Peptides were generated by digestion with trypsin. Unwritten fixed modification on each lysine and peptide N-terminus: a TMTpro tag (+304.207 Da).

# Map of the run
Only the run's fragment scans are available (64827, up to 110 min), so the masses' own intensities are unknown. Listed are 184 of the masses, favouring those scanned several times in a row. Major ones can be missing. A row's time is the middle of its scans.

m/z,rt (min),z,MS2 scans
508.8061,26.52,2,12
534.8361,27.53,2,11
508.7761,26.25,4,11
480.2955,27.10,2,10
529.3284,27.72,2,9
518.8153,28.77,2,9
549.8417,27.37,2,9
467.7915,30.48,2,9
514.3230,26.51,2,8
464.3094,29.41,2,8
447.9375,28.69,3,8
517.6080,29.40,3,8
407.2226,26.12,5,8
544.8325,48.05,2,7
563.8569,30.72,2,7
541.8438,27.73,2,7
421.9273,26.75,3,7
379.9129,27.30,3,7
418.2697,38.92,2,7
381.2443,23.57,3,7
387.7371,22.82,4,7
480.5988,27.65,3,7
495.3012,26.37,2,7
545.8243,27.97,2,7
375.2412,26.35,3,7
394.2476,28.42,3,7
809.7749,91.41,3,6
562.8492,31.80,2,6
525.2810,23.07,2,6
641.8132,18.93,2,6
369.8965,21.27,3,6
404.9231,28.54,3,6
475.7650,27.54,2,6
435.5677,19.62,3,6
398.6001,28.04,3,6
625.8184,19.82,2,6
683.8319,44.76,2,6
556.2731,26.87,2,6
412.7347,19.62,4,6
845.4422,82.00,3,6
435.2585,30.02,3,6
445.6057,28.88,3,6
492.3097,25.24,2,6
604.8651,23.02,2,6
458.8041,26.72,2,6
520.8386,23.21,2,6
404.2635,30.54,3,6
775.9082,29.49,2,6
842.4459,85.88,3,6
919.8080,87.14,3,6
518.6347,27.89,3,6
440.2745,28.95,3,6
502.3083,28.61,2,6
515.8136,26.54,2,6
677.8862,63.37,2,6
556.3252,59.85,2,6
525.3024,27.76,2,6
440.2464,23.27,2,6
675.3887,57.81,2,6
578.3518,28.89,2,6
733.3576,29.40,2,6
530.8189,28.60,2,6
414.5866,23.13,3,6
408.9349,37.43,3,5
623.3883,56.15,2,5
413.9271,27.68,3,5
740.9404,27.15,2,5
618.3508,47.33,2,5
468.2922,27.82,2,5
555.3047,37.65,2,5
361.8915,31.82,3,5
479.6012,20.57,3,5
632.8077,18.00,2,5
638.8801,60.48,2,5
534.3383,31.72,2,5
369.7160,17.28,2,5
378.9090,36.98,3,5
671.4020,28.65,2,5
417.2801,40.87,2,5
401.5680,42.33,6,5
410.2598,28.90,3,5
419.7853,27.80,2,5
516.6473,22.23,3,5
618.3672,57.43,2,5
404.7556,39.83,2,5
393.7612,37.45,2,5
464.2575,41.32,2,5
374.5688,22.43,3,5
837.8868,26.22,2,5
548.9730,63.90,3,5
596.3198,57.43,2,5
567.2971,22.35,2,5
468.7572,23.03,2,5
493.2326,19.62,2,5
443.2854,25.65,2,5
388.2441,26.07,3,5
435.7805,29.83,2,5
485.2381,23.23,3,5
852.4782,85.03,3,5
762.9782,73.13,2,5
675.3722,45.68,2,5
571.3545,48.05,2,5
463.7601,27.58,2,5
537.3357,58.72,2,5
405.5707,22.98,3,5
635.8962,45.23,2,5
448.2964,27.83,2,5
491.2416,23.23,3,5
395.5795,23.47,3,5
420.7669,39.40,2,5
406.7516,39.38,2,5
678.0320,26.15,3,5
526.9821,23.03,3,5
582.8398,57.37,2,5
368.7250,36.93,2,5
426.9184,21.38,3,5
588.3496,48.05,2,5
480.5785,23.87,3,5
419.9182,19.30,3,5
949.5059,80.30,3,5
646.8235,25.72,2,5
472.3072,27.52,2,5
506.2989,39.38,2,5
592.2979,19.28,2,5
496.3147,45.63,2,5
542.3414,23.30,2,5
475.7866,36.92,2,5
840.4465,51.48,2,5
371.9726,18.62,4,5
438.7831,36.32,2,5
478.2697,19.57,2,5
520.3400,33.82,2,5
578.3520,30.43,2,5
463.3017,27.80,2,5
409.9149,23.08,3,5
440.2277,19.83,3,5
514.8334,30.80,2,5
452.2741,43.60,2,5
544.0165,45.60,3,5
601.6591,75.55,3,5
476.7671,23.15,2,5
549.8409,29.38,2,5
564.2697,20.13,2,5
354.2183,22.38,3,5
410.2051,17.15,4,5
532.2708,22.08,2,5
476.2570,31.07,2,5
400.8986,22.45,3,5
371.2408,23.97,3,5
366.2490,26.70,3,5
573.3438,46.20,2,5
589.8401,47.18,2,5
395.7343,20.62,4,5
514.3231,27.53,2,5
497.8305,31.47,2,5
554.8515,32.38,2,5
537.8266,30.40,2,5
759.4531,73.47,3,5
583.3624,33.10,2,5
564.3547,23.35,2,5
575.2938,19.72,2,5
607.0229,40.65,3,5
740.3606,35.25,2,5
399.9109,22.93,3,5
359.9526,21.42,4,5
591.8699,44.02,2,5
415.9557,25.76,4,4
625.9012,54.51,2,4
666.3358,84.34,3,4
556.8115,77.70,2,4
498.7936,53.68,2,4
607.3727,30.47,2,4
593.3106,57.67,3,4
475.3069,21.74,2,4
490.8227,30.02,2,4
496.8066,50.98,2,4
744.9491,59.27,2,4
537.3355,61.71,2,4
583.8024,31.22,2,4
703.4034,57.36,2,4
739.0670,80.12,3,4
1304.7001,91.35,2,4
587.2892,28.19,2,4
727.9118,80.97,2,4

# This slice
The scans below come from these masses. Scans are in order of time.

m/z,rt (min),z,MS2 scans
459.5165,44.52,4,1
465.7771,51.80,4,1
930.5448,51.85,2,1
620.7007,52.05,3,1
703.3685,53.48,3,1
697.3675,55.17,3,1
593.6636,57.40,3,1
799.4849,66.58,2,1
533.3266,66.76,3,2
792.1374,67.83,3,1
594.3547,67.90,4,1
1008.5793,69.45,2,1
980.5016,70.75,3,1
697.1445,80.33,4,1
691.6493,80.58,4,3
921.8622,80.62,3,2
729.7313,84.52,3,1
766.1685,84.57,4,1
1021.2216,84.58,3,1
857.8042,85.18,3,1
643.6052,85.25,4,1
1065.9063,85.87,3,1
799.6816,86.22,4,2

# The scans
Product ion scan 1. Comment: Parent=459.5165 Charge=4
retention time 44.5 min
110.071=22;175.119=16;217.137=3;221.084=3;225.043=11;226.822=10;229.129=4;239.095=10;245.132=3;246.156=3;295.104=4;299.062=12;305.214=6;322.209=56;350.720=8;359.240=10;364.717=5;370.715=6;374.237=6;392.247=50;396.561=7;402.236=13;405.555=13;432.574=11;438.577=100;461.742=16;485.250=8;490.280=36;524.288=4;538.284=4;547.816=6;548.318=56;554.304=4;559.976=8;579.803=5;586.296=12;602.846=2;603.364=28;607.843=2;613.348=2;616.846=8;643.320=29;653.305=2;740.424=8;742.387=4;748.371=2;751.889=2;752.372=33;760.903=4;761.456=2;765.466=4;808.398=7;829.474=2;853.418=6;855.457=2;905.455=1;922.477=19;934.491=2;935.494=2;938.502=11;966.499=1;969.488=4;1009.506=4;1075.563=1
Fragment annotation: 175.119 y1 +R, 246.156 y2 +A, 359.240 y3 +L, 490.280 y4 +M, 603.364 y5 +L, 740.424 y6 +H, 370.715 y6²⁺, 855.457 y7 +D, 969.488 y8 +N, 485.250 y8²⁺, 548.318 b4²⁺, 616.846 b5²⁺ +H, 229.129 y2-NH3, 607.843 b5-H2O²⁺, 110.071 imm(H), 305.214 tag ion
Ranked matches:
1. EKNDHLMLAR (confidence 99%)

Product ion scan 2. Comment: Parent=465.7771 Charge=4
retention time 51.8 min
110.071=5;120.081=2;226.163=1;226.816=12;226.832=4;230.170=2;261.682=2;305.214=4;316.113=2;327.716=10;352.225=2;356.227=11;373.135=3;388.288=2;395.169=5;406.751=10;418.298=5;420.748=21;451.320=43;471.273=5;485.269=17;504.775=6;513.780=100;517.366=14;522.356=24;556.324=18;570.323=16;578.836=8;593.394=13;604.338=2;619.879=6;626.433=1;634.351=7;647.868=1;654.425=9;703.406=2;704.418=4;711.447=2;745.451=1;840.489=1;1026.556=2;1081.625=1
Fragment annotation: 451.320 y1 +K, 226.163 y1²⁺, 522.356 y2 +A, 261.682 y2²⁺, 593.394 y3 +A, 418.298 b1 +L, 517.366 b2 +V, 654.425 b3 +H, 327.716 b3²⁺, 711.447 b4 +G, 356.227 b4²⁺, 840.489 b5 +E, 420.748 b5²⁺, 485.269 b6²⁺ +E, 1026.556 b7 +G, 513.780 b7²⁺, 570.323 b8²⁺ +L, 634.351 b9²⁺ +Q, 704.418 y4-NH3, 504.775 b7-H2O²⁺, 626.433 a3, 316.113 GEE internal, 373.135 GEEG internal, 110.071 imm(H), 305.214 tag ion
Ranked matches:
1. LVHGEEGLQAAK (confidence 99%)

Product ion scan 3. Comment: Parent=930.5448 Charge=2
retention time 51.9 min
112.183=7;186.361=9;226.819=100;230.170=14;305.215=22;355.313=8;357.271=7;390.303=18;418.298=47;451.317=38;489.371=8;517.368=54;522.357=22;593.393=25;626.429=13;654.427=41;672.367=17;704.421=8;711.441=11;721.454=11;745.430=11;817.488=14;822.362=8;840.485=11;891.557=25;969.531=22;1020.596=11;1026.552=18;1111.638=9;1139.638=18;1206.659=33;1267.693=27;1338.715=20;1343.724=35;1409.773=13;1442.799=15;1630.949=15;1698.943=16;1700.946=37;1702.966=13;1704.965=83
Same neutral mass as scan 2, in a different charge state and at about the same time. Recurring here: that scan's b2, b3, b4, b5, b7, y1, y2 and y3.
Fragment annotation: 451.317 y1 +K, 522.357 y2 +A, 593.393 y3 +A, 721.454 y4 +Q, 891.557 y6 +GL, 1020.596 y7 +E, 1206.659 y9 +GE, 1343.724 y10 +H, 672.367 y10²⁺, 1442.799 y11 +V, 418.298 b1 +L, 517.368 b2 +V, 654.427 b3 +H, 711.441 b4 +G, 840.485 b5 +E, 969.531 b6 +E, 1026.552 b7 +G, 1139.638 b8 +L, 1267.693 b9 +Q, 1338.715 b10 +A, 1409.773 b11 +A, 704.421 y4-NH3, 390.303 a1, 489.371 a2, 626.429 a3, 1111.638 a8, 305.215 tag ion
Ranked matches:
1. LVHGEEGLQAAK (confidence 99%)

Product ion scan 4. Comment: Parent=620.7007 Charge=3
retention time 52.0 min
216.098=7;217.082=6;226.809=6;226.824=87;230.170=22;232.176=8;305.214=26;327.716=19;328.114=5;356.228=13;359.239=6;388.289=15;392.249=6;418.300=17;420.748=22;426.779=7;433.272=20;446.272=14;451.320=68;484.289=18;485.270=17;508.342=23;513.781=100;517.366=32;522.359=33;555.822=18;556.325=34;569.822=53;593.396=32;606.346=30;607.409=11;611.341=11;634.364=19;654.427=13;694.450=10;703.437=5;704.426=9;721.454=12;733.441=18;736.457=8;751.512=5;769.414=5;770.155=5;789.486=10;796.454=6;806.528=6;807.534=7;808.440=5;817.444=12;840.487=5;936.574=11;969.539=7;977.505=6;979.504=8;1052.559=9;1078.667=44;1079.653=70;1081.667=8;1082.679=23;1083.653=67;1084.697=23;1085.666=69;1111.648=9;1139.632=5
The same neutral mass as scan 2, at another charge and at about the same time. Recurring here: that scan's b4²⁺, b5, b5²⁺, b6²⁺, b7²⁺, y1, y2 and y3.
Fragment annotation: 451.320 y1 +K, 522.359 y2 +A, 593.396 y3 +A, 721.454 y4 +Q, 418.300 b1 +L, 517.366 b2 +V, 654.427 b3 +H, 327.716 b3²⁺, 356.228 b4²⁺ +G, 840.487 b5 +E, 420.748 b5²⁺, 969.539 b6 +E, 485.270 b6²⁺, 513.781 b7²⁺ +G, 1139.632 b8 +L, 704.426 y4-NH3, 1111.648 a8, 305.214 tag ion
Ranked matches:
1. LVHGEEGLQAAK (confidence 99%)

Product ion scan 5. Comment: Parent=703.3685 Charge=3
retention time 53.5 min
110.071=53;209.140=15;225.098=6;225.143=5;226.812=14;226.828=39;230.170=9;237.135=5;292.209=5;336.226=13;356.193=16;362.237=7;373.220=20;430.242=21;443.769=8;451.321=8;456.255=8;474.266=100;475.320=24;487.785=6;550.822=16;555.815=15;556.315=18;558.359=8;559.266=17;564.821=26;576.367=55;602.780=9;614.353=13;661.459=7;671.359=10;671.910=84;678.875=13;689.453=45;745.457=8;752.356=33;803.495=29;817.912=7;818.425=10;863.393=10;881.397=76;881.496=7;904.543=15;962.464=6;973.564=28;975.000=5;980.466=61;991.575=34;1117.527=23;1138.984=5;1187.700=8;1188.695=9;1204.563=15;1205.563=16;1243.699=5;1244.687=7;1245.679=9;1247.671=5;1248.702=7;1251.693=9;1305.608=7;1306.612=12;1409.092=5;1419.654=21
Fragment annotation: 373.220 y3 +PTR, 474.266 y4 +T, 752.356 y6 +YD, 881.397 y7 +E, 980.466 y8 +V, 1117.527 y9 +H, 559.266 y9²⁺, 1204.563 y10 +S, 602.780 y10²⁺, 1305.608 y11 +T, 1419.654 y12 +N, 362.237 b1 +G, 475.320 b2 +I, 576.367 b3 +T, 689.453 b4 +I, 803.495 b5 +N, 904.543 b6 +T, 991.575 b7 +S, 564.821 b8²⁺ +H, 614.353 b9²⁺ +V, 678.875 b10²⁺ +E, 817.912 b12²⁺ +YD, 356.193 y3-NH3, 456.255 y4-H2O, 863.393 y7-H2O, 962.464 y8-H2O, 558.359 b3-H2O, 973.564 b7-H2O, 555.815 b8-H2O²⁺, 661.459 a4, 209.140 HV-CO internal, 225.098 SH internal, 237.135 HV internal, 110.071 imm(H), 556.315 b8-H2O²⁺ isotope, 1205.563 y10 isotope
Ranked matches:
1. GITINTSHVEYDTPTR (confidence 99%)

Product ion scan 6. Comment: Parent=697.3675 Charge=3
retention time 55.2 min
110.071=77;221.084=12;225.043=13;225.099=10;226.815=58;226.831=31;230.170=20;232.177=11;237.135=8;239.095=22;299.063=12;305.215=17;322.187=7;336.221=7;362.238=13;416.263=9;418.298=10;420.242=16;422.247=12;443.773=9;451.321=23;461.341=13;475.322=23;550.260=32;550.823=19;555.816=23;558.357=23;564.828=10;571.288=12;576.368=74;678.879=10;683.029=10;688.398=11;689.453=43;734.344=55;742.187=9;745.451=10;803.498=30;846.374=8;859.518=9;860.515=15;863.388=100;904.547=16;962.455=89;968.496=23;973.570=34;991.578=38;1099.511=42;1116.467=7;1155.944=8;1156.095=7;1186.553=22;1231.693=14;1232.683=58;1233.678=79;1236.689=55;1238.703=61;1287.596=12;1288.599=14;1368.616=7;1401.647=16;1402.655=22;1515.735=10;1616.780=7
Fragment annotation: 571.288 y5, 734.344 y6 +Y, 863.388 y7 +E, 962.455 y8 +V, 1099.511 y9 +H, 550.260 y9²⁺, 1186.553 y10 +S, 1287.596 y11 +T, 1401.647 y12 +N, 362.238 b1 +G, 475.322 b2 +I, 576.368 b3 +T, 689.453 b4 +I, 803.498 b5 +N, 904.547 b6 +T, 991.578 b7 +S, 564.828 b8²⁺ +H, 678.879 b10²⁺ +VE, 846.374 y7-NH3, 558.357 b3-H2O, 973.570 b7-H2O, 555.816 b8-H2O²⁺, 225.099 SH internal, 237.135 HV internal, 110.071 imm(H), 305.215 tag ion, 1288.599 y11 isotope, 1402.655 y12 isotope
Ranked matches:
1. GITINTSHVEYDT[-18.0106]PTR (confidence 30%)
2. GITINTSHVEYDTPT[-18.0106]R (confidence 30%)
3. GITINTSHVEYD[-18.0106]TPTR (confidence 30%)

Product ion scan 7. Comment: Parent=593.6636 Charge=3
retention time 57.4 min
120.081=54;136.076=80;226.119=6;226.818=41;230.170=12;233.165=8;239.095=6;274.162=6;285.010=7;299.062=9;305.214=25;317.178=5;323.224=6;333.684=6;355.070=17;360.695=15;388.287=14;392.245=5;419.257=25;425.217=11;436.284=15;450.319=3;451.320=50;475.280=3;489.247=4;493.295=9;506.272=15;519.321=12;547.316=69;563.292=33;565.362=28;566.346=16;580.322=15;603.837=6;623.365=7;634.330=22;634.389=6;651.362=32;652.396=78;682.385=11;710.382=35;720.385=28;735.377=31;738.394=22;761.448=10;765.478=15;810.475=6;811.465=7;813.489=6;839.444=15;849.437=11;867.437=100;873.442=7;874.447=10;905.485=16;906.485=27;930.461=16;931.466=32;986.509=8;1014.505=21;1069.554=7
Fragment annotation: 451.320 y1 +K, 565.362 y2 +N, 652.396 y3 +S, 765.478 y4 +I, 392.245 b1 +S, 493.295 b2 +T, 580.322 b3 +S, 651.362 b4 +A, 738.394 b5 +S, 867.437 b6 +E, 1014.505 b7 +F, 634.389 y3-H2O, 475.280 b2-H2O, 720.385 b5-H2O, 623.365 a4, 839.444 a6, 986.509 a7, 120.081 imm(F), 305.214 tag ion
Ranked matches:
1. STSASEFISNK (confidence 99%)
Probably co-isolated: NQYYGITAGPAYR [z=3] - 506.272 y4, 547.316 b2, 563.292 y5, 634.330 y6, 710.382 b3, 735.377 y7, 873.442 b4, 905.485 y9, 930.461 b5

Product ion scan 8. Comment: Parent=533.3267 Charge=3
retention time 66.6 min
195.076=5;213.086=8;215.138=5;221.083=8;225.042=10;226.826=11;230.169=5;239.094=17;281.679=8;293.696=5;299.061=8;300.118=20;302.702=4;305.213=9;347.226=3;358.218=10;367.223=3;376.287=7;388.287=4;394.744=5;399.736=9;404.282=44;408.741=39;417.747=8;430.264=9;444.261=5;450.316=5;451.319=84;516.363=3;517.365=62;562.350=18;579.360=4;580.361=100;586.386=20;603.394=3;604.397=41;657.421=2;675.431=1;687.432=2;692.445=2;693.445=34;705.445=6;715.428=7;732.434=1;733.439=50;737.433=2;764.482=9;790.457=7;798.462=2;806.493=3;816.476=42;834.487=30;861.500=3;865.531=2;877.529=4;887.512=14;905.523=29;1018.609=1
Fragment annotation: 451.319 y1 +K, 580.361 y2 +E, 693.445 y3 +L, 347.226 y3²⁺, 764.482 y4 +A, 865.531 y5 +T, 404.282 b1 +V, 517.365 b2 +L, 604.397 b3 +S, 733.439 b4 +E, 834.487 b5 +T, 905.523 b6 +A, 1018.609 b7 +L, 562.350 y2-H2O, 281.679 y2-H2O²⁺, 675.431 y3-H2O, 586.386 b3-H2O, 715.428 b4-H2O, 816.476 b5-H2O, 887.512 b6-H2O, 376.287 a1, 705.445 a4, 806.493 a5, 877.529 a6, 305.213 tag ion
Ranked matches:
1. VLSETALEK (confidence 99%)

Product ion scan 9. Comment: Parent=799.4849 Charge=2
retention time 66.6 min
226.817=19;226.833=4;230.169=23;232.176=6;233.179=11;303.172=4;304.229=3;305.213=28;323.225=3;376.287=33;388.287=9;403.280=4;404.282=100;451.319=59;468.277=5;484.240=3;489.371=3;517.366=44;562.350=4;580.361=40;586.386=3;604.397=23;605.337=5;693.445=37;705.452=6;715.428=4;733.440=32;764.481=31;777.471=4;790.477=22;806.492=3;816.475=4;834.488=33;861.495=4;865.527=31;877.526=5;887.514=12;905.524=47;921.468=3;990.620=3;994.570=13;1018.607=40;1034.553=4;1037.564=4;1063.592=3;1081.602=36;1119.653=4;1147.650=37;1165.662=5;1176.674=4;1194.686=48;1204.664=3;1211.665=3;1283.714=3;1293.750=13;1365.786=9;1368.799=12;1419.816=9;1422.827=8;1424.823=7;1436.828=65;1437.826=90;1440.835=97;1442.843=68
The same neutral mass as scan 8, at another charge and at about the same time. The peaks in common include that scan's b5, b6, b7, y1, y2, y3, y4 and y5.
Fragment annotation: 451.319 y1 +K, 580.361 y2 +E, 693.445 y3 +L, 764.481 y4 +A, 865.527 y5 +T, 994.570 y6 +E, 1081.602 y7 +S, 1194.686 y8 +L, 404.282 b1 +V, 517.366 b2 +L, 604.397 b3 +S, 733.440 b4 +E, 834.488 b5 +T, 905.524 b6 +A, 1018.607 b7 +L, 1147.650 b8 +E, 562.350 y2-H2O, 1063.592 y7-H2O, 1176.674 y8-H2O, 586.386 b3-H2O, 715.428 b4-H2O, 816.475 b5-H2O, 887.514 b6-H2O, 376.287 a1, 489.371 a2, 806.492 a5, 877.526 a6, 1119.653 a8, 790.477 precursor-H2O²⁺, 305.213 tag ion
Ranked matches:
1. VLSETALEK (confidence 99%)

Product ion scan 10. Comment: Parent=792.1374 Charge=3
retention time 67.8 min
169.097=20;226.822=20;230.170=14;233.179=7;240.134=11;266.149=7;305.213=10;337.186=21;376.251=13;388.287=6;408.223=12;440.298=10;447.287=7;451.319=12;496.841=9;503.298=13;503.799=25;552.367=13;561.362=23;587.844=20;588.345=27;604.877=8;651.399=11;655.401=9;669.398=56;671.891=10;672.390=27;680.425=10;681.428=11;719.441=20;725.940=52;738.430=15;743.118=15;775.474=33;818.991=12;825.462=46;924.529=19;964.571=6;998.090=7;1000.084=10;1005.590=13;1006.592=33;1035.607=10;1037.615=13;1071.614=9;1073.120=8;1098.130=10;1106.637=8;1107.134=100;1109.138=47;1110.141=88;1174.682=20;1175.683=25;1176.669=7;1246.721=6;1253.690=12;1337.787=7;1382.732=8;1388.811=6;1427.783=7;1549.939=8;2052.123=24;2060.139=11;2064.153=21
Fragment annotation: 651.399 y3 +KAE, 738.430 y4 +S, 825.462 y5 +S, 924.529 y6 +V, 1037.615 y7 +L, 1253.690 y9 +SE, 1382.732 y10 +E, 1000.084 y13²⁺ +AKI, 376.251 b1 +A, 447.287 b2 +A, 440.298 b3²⁺ +K, 496.841 b4²⁺ +I, 561.362 b5²⁺ +E, 604.877 b6²⁺ +S, 1337.787 b7 +E, 669.398 b7²⁺, 725.940 b8²⁺ +L, 1549.939 b9 +V, 775.474 b9²⁺, 818.991 b10²⁺ +S, 305.213 tag ion
Ranked matches:
1. AAKIESELVSSKAE (confidence 99%)

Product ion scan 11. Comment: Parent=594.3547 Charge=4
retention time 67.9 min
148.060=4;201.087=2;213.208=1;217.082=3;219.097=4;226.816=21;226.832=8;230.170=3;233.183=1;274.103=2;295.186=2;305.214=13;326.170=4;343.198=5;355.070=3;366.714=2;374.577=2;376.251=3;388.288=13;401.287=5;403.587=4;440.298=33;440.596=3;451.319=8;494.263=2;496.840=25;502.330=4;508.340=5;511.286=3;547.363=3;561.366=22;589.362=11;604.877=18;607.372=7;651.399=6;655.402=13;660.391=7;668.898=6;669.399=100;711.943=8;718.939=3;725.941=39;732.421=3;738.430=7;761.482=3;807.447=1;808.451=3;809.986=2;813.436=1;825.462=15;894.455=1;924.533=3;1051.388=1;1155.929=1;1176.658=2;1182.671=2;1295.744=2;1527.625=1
Same neutral mass as scan 10, in a different charge state and at about the same time. The peaks in common include that scan's b5²⁺, b6²⁺, b7²⁺, b8²⁺, y3, y4, y5 and y6.
Fragment annotation: 148.060 y1 +E, 219.097 y2 +A, 651.399 y3 +K, 738.430 y4 +S, 825.462 y5 +S, 924.533 y6 +V, 376.251 b1 +A, 440.298 b3²⁺ +AK, 496.840 b4²⁺ +I, 561.366 b5²⁺ +E, 604.877 b6²⁺ +S, 669.399 b7²⁺ +E, 725.941 b8²⁺ +L, 201.087 y2-H2O, 807.447 y5-H2O, 660.391 b7-H2O²⁺, 809.986 b10-H2O²⁺, 217.082 ES internal, 589.362 SSK-H2O internal, 607.372 SSK internal, 305.214 tag ion
Ranked matches:
1. AAKIESELVSSKAE (confidence 99%)

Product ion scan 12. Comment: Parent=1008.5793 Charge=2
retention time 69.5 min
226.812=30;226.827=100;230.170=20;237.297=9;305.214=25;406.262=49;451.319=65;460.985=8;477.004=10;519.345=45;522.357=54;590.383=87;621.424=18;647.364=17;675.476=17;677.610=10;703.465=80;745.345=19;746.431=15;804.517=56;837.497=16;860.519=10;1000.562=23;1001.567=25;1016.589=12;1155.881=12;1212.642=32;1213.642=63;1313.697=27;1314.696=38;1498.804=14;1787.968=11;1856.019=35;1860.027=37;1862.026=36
Fragment annotation: 451.319 y1 +K, 522.357 y2 +A, 621.424 y3 +V, 837.497 y5 +SE, 1000.562 y6 +Y, 1212.642 y8 +PD, 1313.697 y9 +T, 406.262 b1 +T, 519.345 b2 +I, 590.383 b3 +A, 703.465 b4 +I, 804.517 b5 +T, 1016.589 b7 +PD, 675.476 a4, 305.214 tag ion, 1001.567 y6 isotope, 1314.696 y9 isotope
Ranked matches:
1. TIAITPDYSEVAK (confidence 99%)

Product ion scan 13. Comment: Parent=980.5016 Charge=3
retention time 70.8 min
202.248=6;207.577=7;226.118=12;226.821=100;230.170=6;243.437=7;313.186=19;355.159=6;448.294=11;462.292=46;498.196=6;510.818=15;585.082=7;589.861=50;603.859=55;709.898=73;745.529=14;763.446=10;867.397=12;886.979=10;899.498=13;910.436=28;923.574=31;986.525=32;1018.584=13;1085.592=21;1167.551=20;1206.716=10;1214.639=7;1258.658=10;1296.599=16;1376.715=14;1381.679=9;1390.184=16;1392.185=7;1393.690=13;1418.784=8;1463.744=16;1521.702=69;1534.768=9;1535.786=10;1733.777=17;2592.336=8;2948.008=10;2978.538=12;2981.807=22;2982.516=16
Fragment annotation: 910.436 y7, 1167.551 y9 +WA, 1296.599 y10 +E, 1521.702 y12 +PQ, 1733.777 y14 +PD, 867.397 y14²⁺, 923.574 b3 +KGE, 462.292 b3²⁺, 510.818 b4²⁺ +P, 1206.716 b5 +W, 603.859 b5²⁺, 1418.784 b7 +PD, 709.898 b7²⁺, 886.979 b10²⁺ +PQE, 226.118 PQ internal, 355.159 PQE internal
Ranked matches:
1. KGEPWPDPQEWASYQTQQR (confidence 90%)

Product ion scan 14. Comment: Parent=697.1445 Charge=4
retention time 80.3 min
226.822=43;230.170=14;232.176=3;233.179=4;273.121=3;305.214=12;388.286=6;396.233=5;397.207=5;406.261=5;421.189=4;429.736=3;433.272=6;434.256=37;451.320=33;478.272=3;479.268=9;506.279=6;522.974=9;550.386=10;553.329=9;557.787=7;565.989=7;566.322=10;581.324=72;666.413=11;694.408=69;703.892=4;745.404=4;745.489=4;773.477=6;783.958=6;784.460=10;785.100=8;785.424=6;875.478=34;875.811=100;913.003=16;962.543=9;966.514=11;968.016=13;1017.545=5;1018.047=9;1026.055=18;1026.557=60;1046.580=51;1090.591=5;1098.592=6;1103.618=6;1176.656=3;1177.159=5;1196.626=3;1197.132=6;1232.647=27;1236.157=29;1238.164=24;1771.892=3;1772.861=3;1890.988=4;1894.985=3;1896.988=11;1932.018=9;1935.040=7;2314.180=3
Fragment annotation: 451.320 y1 +K, 550.386 y2 +V, 783.958 y8²⁺, 522.974 y8³⁺, 565.989 y9³⁺ +E, 913.003 y10²⁺ +E, 962.543 y11²⁺ +V, 1046.580 y13²⁺ +PA, 1176.656 y15²⁺ +FI, 434.256 b1 +E, 581.324 b2 +F, 694.408 b3 +I, 406.261 a1, 553.329 a2, 666.413 a3, 397.207 PAVE internal, 305.214 tag ion, 566.322 y9³⁺ isotope, 784.460 y8²⁺ isotope, 1177.159 y15²⁺ isotope
Ranked matches:
1. EFIPAVEEGFKEQTVK, carrying a sodium ion in place of a proton (+21.982 Da) at an undetermined site (confidence 90%)

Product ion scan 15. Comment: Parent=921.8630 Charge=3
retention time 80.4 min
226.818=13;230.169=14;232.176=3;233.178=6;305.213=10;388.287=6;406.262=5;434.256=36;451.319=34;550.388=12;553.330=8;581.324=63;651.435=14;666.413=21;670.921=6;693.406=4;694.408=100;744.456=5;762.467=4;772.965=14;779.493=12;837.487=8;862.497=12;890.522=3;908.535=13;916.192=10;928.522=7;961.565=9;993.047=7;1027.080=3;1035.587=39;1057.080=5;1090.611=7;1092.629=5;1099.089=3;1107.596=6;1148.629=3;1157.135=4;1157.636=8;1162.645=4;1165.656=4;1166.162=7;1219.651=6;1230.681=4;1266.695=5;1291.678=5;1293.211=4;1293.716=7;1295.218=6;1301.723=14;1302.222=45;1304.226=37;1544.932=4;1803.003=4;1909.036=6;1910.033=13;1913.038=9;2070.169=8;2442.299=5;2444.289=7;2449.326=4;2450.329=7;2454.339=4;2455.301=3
Compared with scan 14, this peptide measures about 21.98 Da lighter. The peaks in common include scan 14's b1, b2, b3, y1 and y2. Shifted by that mass, divided by the ion's charge: that scan's y8²⁺ to 772.965, y13²⁺ to 1035.587, y15²⁺ to 1165.656.
Fragment annotation: 451.319 y1 +K, 550.388 y2 +V, 651.435 y3 +T, 779.493 y4 +Q, 908.535 y5 +E, 670.921 y6²⁺ +K, 744.456 y7²⁺ +F, 1544.932 y8 +G, 772.965 y8²⁺, 837.487 y9²⁺ +E, 1803.003 y10 +E, 2070.169 y13 +PAV, 1035.587 y13²⁺, 1165.656 y15²⁺ +FI, 434.256 b1 +E, 581.324 b2 +F, 694.408 b3 +I, 862.497 b5 +PA, 961.565 b6 +V, 1090.611 b7 +E, 1219.651 b8 +E, 928.522 b11²⁺ +GFK, 993.047 b12²⁺ +E, 1057.080 b13²⁺ +Q, 1107.596 b14²⁺ +T, 1157.135 b15²⁺ +V, 762.467 y4-NH3, 890.522 y5-H2O, 1027.080 y13-NH3²⁺, 1099.089 b14-NH3²⁺, 1148.629 b15-NH3²⁺, 406.262 a1, 553.330 a2, 666.413 a3, 916.192 precursor-NH3³⁺, 305.213 tag ion, 1157.636 b15²⁺ isotope, 1166.162 y15²⁺ isotope
Ranked matches:
1. EFIPAVEEGFKEQTVK (confidence 99%)

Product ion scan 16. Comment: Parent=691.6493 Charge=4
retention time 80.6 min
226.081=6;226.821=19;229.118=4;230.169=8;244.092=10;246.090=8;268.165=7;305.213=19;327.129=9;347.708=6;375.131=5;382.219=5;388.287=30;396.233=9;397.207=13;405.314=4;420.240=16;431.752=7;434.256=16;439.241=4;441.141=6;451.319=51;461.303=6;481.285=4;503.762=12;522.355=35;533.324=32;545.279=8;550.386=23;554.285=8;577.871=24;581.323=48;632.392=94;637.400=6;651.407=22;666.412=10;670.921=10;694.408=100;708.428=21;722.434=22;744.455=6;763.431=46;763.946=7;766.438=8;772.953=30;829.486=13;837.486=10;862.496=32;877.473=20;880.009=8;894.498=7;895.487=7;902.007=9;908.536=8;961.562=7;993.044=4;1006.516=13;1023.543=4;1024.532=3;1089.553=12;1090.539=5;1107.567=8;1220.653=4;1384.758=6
The same neutral mass as scan 15, in a different charge state and at about the same time. Shared peaks include that scan's b6, b12²⁺, y1, y2, y5, y6²⁺, y7²⁺ and y9²⁺.
Fragment annotation: 451.319 y1 +K, 550.386 y2 +V, 908.536 y5 +EQT, 670.921 y6²⁺ +K, 744.455 y7²⁺ +F, 837.486 y9²⁺ +EG, 902.007 y10²⁺ +E, 434.256 b1 +E, 581.323 b2 +F, 694.408 b3 +I, 862.496 b5 +PA, 961.562 b6 +V, 993.044 b12²⁺, 666.412 a3, 268.165 PAV internal, 397.207 PAVE internal, 637.400 GFK internal, 766.438 EGFK internal, 305.213 tag ion
Ranked matches:
1. EFIPAVEEGFKEQTVK (confidence 99%)

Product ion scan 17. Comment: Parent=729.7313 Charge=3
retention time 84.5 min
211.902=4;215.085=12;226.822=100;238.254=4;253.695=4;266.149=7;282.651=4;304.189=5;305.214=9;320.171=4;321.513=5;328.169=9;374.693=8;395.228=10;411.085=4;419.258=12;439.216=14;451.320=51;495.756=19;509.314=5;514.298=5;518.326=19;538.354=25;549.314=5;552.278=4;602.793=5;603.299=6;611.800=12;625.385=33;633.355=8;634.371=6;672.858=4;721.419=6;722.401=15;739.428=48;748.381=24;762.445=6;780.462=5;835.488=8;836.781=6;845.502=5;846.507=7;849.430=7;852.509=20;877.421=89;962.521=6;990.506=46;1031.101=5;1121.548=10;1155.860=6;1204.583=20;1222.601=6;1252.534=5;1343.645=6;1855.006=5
Fragment annotation: 451.320 y1 +K, 538.354 y2 +S, 625.385 y3 +S, 739.428 y4 +N, 852.509 y5 +L, 419.258 b1 +N, 518.326 b2 +V, 633.355 b3 +N[+0.9840], 748.381 b4 +D, 877.421 b5 +E, 990.506 b6 +L, 1121.548 b7 +M, 1222.601 b8 +T, 304.189 y3-H2O²⁺, 721.419 y4-H2O, 722.401 y4-NH3, 835.488 y5-NH3, 1204.583 b8-H2O, 849.430 a5, 305.214 tag ion
Ranked matches:
1. NVN[+0.9840]DELMTLLNSSK (confidence 99%)

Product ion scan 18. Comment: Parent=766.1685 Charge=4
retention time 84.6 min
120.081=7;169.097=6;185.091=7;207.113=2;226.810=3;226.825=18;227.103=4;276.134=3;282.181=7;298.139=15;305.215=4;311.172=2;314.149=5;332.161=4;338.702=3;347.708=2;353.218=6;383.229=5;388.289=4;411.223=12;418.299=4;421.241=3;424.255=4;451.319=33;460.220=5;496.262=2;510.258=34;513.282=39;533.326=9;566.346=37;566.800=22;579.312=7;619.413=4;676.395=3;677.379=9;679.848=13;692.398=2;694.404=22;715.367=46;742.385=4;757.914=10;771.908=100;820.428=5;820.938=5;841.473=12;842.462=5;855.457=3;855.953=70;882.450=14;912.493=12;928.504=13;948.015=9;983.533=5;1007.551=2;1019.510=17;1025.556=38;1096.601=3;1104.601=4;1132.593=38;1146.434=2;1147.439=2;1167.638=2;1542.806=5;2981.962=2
Fragment annotation: 451.319 y1 +K, 566.346 y2 +D, 694.404 y3 +Q, 347.708 y3²⁺, 841.473 y4 +F, 421.241 y4²⁺, 928.504 y5 +S, 1025.556 y6 +P, 513.282 y6²⁺, 1096.601 y7 +A, 1167.638 y8 +A, 418.299 b1 +L, 533.326 b2 +N[+0.9840], 882.450 b5 +GYE, 1019.510 b6 +H, 510.258 b6²⁺, 1132.593 b7 +I, 566.800 b7²⁺, 679.848 b9²⁺ +PE, 715.367 b10²⁺ +A, 1542.806 b11 +L, 771.908 b11²⁺, 820.428 b12²⁺ +P, 855.953 b13²⁺ +A, 912.493 b14²⁺ +L, 948.015 b15²⁺ +A, 983.533 b16²⁺ +A, 676.395 y3-H2O, 677.379 y3-NH3, 338.702 y3-H2O²⁺, 1007.551 y6-H2O, 1104.601 a7, 169.097 PA internal, 185.091 PS internal, 227.103 PE internal, 276.134 FQ internal, 282.181 ALP internal, 298.139 PEA internal, 311.172 AAAP internal, 314.149 PSF-H2O internal, 332.161 PSF internal, 353.218 ALPA internal, 411.223 IPEA internal, 424.255 PALAA internal, 460.220 PSFQ internal, 579.312 PEALPA internal, 120.081 imm(F), 305.215 tag ion
Ranked matches:
1. LN[+0.9840]GYEHIPEALPALAAAPSFQDK (confidence 99%)

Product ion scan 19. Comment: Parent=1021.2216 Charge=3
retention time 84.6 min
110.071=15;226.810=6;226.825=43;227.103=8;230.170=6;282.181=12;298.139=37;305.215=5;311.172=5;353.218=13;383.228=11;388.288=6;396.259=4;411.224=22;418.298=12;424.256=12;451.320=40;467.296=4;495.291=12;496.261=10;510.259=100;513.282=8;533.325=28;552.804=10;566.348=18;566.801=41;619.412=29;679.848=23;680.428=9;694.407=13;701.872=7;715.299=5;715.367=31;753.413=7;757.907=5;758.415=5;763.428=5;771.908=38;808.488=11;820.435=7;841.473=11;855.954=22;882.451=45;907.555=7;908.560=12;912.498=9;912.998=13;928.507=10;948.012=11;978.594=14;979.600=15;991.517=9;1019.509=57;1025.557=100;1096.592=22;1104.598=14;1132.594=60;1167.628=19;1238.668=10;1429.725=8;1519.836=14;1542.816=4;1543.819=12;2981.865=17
Same neutral mass as scan 18, in a different charge state and at about the same time. Shared peaks include scan 18's y2, y3, y4, y5, y6, y6²⁺, y7 and y8.
Fragment annotation: 451.320 y1 +K, 566.348 y2 +D, 694.407 y3 +Q, 841.473 y4 +F, 928.507 y5 +S, 1025.557 y6 +P, 513.282 y6²⁺, 1096.592 y7 +A, 1167.628 y8 +A, 1238.668 y9 +A, 1519.836 y12 +PAL, 418.298 b1 +L, 533.325 b2 +N[+0.9840], 753.413 b4 +GY, 882.451 b5 +E, 1019.509 b6 +H, 510.259 b6²⁺, 1132.594 b7 +I, 566.801 b7²⁺, 679.848 b9²⁺ +PE, 1429.725 b10 +A, 715.367 b10²⁺, 1542.816 b11 +L, 771.908 b11²⁺, 820.435 b12²⁺ +P, 855.954 b13²⁺ +A, 912.498 b14²⁺ +L, 948.012 b15²⁺ +A, 991.517 a6, 1104.598 a7, 227.103 PE internal, 282.181 ALP internal, 298.139 PEA internal, 311.172 AAAP internal, 353.218 ALPA internal, 411.224 IPEA internal, 424.256 PALAA internal, 495.291 PALAAA internal, 110.071 imm(H), 305.215 tag ion, 912.998 b14²⁺ isotope
Ranked matches:
1. LN[+0.9840]GYEHIPEALPALAAAPSFQDK (confidence 99%)

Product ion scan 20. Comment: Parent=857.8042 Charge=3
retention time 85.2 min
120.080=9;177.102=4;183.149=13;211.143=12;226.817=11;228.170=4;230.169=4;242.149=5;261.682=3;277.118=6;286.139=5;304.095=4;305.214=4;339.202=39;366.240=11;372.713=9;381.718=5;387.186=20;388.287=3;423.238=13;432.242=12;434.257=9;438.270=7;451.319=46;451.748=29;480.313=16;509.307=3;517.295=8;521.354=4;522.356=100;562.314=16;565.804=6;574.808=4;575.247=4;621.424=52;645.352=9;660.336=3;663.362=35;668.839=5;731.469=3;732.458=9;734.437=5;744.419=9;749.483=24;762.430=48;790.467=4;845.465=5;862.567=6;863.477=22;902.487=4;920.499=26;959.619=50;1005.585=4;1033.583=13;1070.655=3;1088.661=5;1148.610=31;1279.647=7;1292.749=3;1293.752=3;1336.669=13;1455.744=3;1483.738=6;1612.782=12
Fragment annotation: 451.319 y1 +K, 522.356 y2 +A, 261.682 y2²⁺, 621.424 y3 +V, 749.483 y4 +Q, 862.567 y5 +L, 959.619 y6 +P, 480.313 y6²⁺, 1088.661 y7 +E, 1292.749 y9 +GF, 434.257 b1 +E, 562.314 b3 +GA, 663.362 b4 +T, 762.430 b5 +V, 863.477 b6 +T, 920.499 b7 +G, 1033.583 b8 +L, 1148.610 b9 +D, 1279.647 b10 +M, 1336.669 b11 +G, 1483.738 b12 +F, 1612.782 b13 +E, 731.469 y4-H2O, 732.458 y4-NH3, 1070.655 y7-H2O, 645.352 b4-H2O, 744.419 b5-H2O, 845.465 b6-H2O, 902.487 b7-H2O, 734.437 a5, 1005.585 a8, 1455.744 a12, 183.149 PL-CO internal, 211.143 PL internal, 242.149 LQ internal, 277.118 FE internal, 286.139 GLD internal, 304.095 DMG internal, 339.202 PLQ internal, 387.186 TGLD internal, 438.270 PLQV internal, 509.307 PLQVA internal, 120.080 imm(F), 305.214 tag ion, 1293.752 y9 isotope
Ranked matches:
1. EGATVTGLDMGFEPLQVAK (confidence 99%)

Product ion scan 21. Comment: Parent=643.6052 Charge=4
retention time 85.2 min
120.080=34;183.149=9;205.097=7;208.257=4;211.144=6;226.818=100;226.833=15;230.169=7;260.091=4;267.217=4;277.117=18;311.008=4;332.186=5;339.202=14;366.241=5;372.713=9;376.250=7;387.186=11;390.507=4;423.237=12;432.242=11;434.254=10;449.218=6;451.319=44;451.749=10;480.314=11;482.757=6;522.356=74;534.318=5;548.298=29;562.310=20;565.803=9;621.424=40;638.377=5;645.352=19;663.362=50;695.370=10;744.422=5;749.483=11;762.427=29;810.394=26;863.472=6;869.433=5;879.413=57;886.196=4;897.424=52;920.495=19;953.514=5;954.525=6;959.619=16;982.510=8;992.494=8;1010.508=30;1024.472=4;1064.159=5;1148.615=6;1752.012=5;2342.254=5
Same neutral mass as scan 20, in a different charge state and at about the same time. The peaks in common include that scan's b7, b9, y1, y2, y3, y4, y6 and y6²⁺.
Fragment annotation: 451.319 y1 +K, 522.356 y2 +A, 621.424 y3 +V, 749.483 y4 +Q, 959.619 y6 +PL, 480.314 y6²⁺, 434.254 b1 +E, 562.310 b3 +GA, 663.362 b4 +T, 762.427 b5 +V, 863.472 b6 +T, 920.495 b7 +G, 1148.615 b9 +LD, 645.352 b4-H2O, 744.422 b5-H2O, 534.318 a3, 183.149 PL-CO internal, 205.097 GF internal, 211.144 PL internal, 277.117 FE internal, 339.202 PLQ internal, 387.186 TGLD internal, 120.080 imm(F)
Ranked matches:
1. EGATVTGLDMGFEPLQVAK (confidence 99%)

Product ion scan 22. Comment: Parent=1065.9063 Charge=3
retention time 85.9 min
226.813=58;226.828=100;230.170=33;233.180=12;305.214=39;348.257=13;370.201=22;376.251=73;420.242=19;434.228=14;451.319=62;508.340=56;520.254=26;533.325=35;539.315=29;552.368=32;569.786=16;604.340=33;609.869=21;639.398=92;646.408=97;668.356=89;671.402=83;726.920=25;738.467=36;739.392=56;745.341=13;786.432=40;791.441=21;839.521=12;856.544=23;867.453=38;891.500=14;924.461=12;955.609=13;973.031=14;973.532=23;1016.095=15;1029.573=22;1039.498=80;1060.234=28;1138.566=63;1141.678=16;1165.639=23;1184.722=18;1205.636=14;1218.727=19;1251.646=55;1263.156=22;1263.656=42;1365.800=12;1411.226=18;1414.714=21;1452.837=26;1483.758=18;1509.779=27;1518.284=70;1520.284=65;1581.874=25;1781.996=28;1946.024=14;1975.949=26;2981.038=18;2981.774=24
Fragment annotation: 451.319 y1 +K, 508.340 y2 +G, 671.402 y3 +Y, 786.432 y4 +D, 1218.727 y5 +K, 609.869 y5²⁺, 1365.800 y6 +F, 1452.837 y7 +S, 726.920 y7²⁺, 1581.874 y8 +E, 791.441 y8²⁺, 1781.996 y10 +SI, 891.500 y10²⁺, 973.031 y11²⁺ +Y, 1029.573 y12²⁺ +L, 376.251 b1 +A, 539.315 b2 +Y, 668.356 b3 +E, 739.392 b4 +A, 867.453 b5 +Q, 1039.498 b7 +GD, 1138.566 b8 +V, 1251.646 b9 +L, 1414.714 b10 +Y, 1205.636 b16²⁺, 1263.156 b17²⁺ +D, 348.257 a1, 1060.234 precursor-NH3³⁺, 305.214 tag ion, 973.532 y11²⁺ isotope, 1263.656 b17²⁺ isotope
Ranked matches:
1. AYEAQGDVLYSIESFKDYGK (confidence 99%)

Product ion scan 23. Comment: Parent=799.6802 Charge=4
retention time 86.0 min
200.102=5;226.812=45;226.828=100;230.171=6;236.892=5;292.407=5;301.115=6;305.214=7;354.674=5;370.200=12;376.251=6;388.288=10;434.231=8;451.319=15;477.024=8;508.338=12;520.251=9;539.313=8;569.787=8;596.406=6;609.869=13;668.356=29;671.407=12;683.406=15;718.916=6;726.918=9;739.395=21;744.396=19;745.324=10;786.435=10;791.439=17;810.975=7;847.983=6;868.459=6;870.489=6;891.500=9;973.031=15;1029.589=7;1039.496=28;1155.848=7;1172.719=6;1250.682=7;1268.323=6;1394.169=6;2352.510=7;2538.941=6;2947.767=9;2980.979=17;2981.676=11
The same neutral mass as scan 22, in a different charge state and at about the same time. Shared peaks include that scan's y2, y3, y4, y5²⁺, y7²⁺, y8²⁺, y10²⁺ and y11²⁺.
Fragment annotation: 451.319 y1 +K, 508.338 y2 +G, 671.407 y3 +Y, 786.435 y4 +D, 609.869 y5²⁺ +K, 683.406 y6²⁺ +F, 726.918 y7²⁺ +S, 791.439 y8²⁺ +E, 847.983 y9²⁺ +I, 891.500 y10²⁺ +S, 973.031 y11²⁺ +Y, 376.251 b1 +A, 539.313 b2 +Y, 668.356 b3 +E, 739.395 b4 +A, 1039.496 b7 +QGD, 301.115 QGD internal, 305.214 tag ion
Ranked matches:
1. AYEAQGDVLYSIESFKDYGK (confidence 99%)

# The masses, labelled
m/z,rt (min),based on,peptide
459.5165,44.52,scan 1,EKNDHLMLAR
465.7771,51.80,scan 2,LVHGEEGLQAAK
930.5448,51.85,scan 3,LVHGEEGLQAAK
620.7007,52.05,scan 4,LVHGEEGLQAAK
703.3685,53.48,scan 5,GITINTSHVEYDTPTR
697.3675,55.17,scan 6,GITINTSHVEYDT[-18.0106]PTR (site uncertain)
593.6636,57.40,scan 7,STSASEFISNK
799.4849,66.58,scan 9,VLSETALEK
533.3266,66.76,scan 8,VLSETALEK
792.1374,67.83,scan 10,AAKIESELVSSKAE
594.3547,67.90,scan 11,AAKIESELVSSKAE
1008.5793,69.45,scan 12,TIAITPDYSEVAK
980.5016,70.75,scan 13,KGEPWPDPQEWASYQTQQR
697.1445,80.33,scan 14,EFIPAVEEGFKEQTVK with a sodium ion in place of a proton (+21.982 Da) (unlocalised)
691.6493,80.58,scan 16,EFIPAVEEGFKEQTVK
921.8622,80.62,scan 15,EFIPAVEEGFKEQTVK
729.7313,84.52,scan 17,NVN[+0.9840]DELMTLLNSSK
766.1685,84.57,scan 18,LN[+0.9840]GYEHIPEALPALAAAPSFQDK
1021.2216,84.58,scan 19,LN[+0.9840]GYEHIPEALPALAAAPSFQDK
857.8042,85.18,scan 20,EGATVTGLDMGFEPLQVAK
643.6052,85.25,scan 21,EGATVTGLDMGFEPLQVAK
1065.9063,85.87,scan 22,AYEAQGDVLYSIESFKDYGK
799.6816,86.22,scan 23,AYEAQGDVLYSIESFKDYGK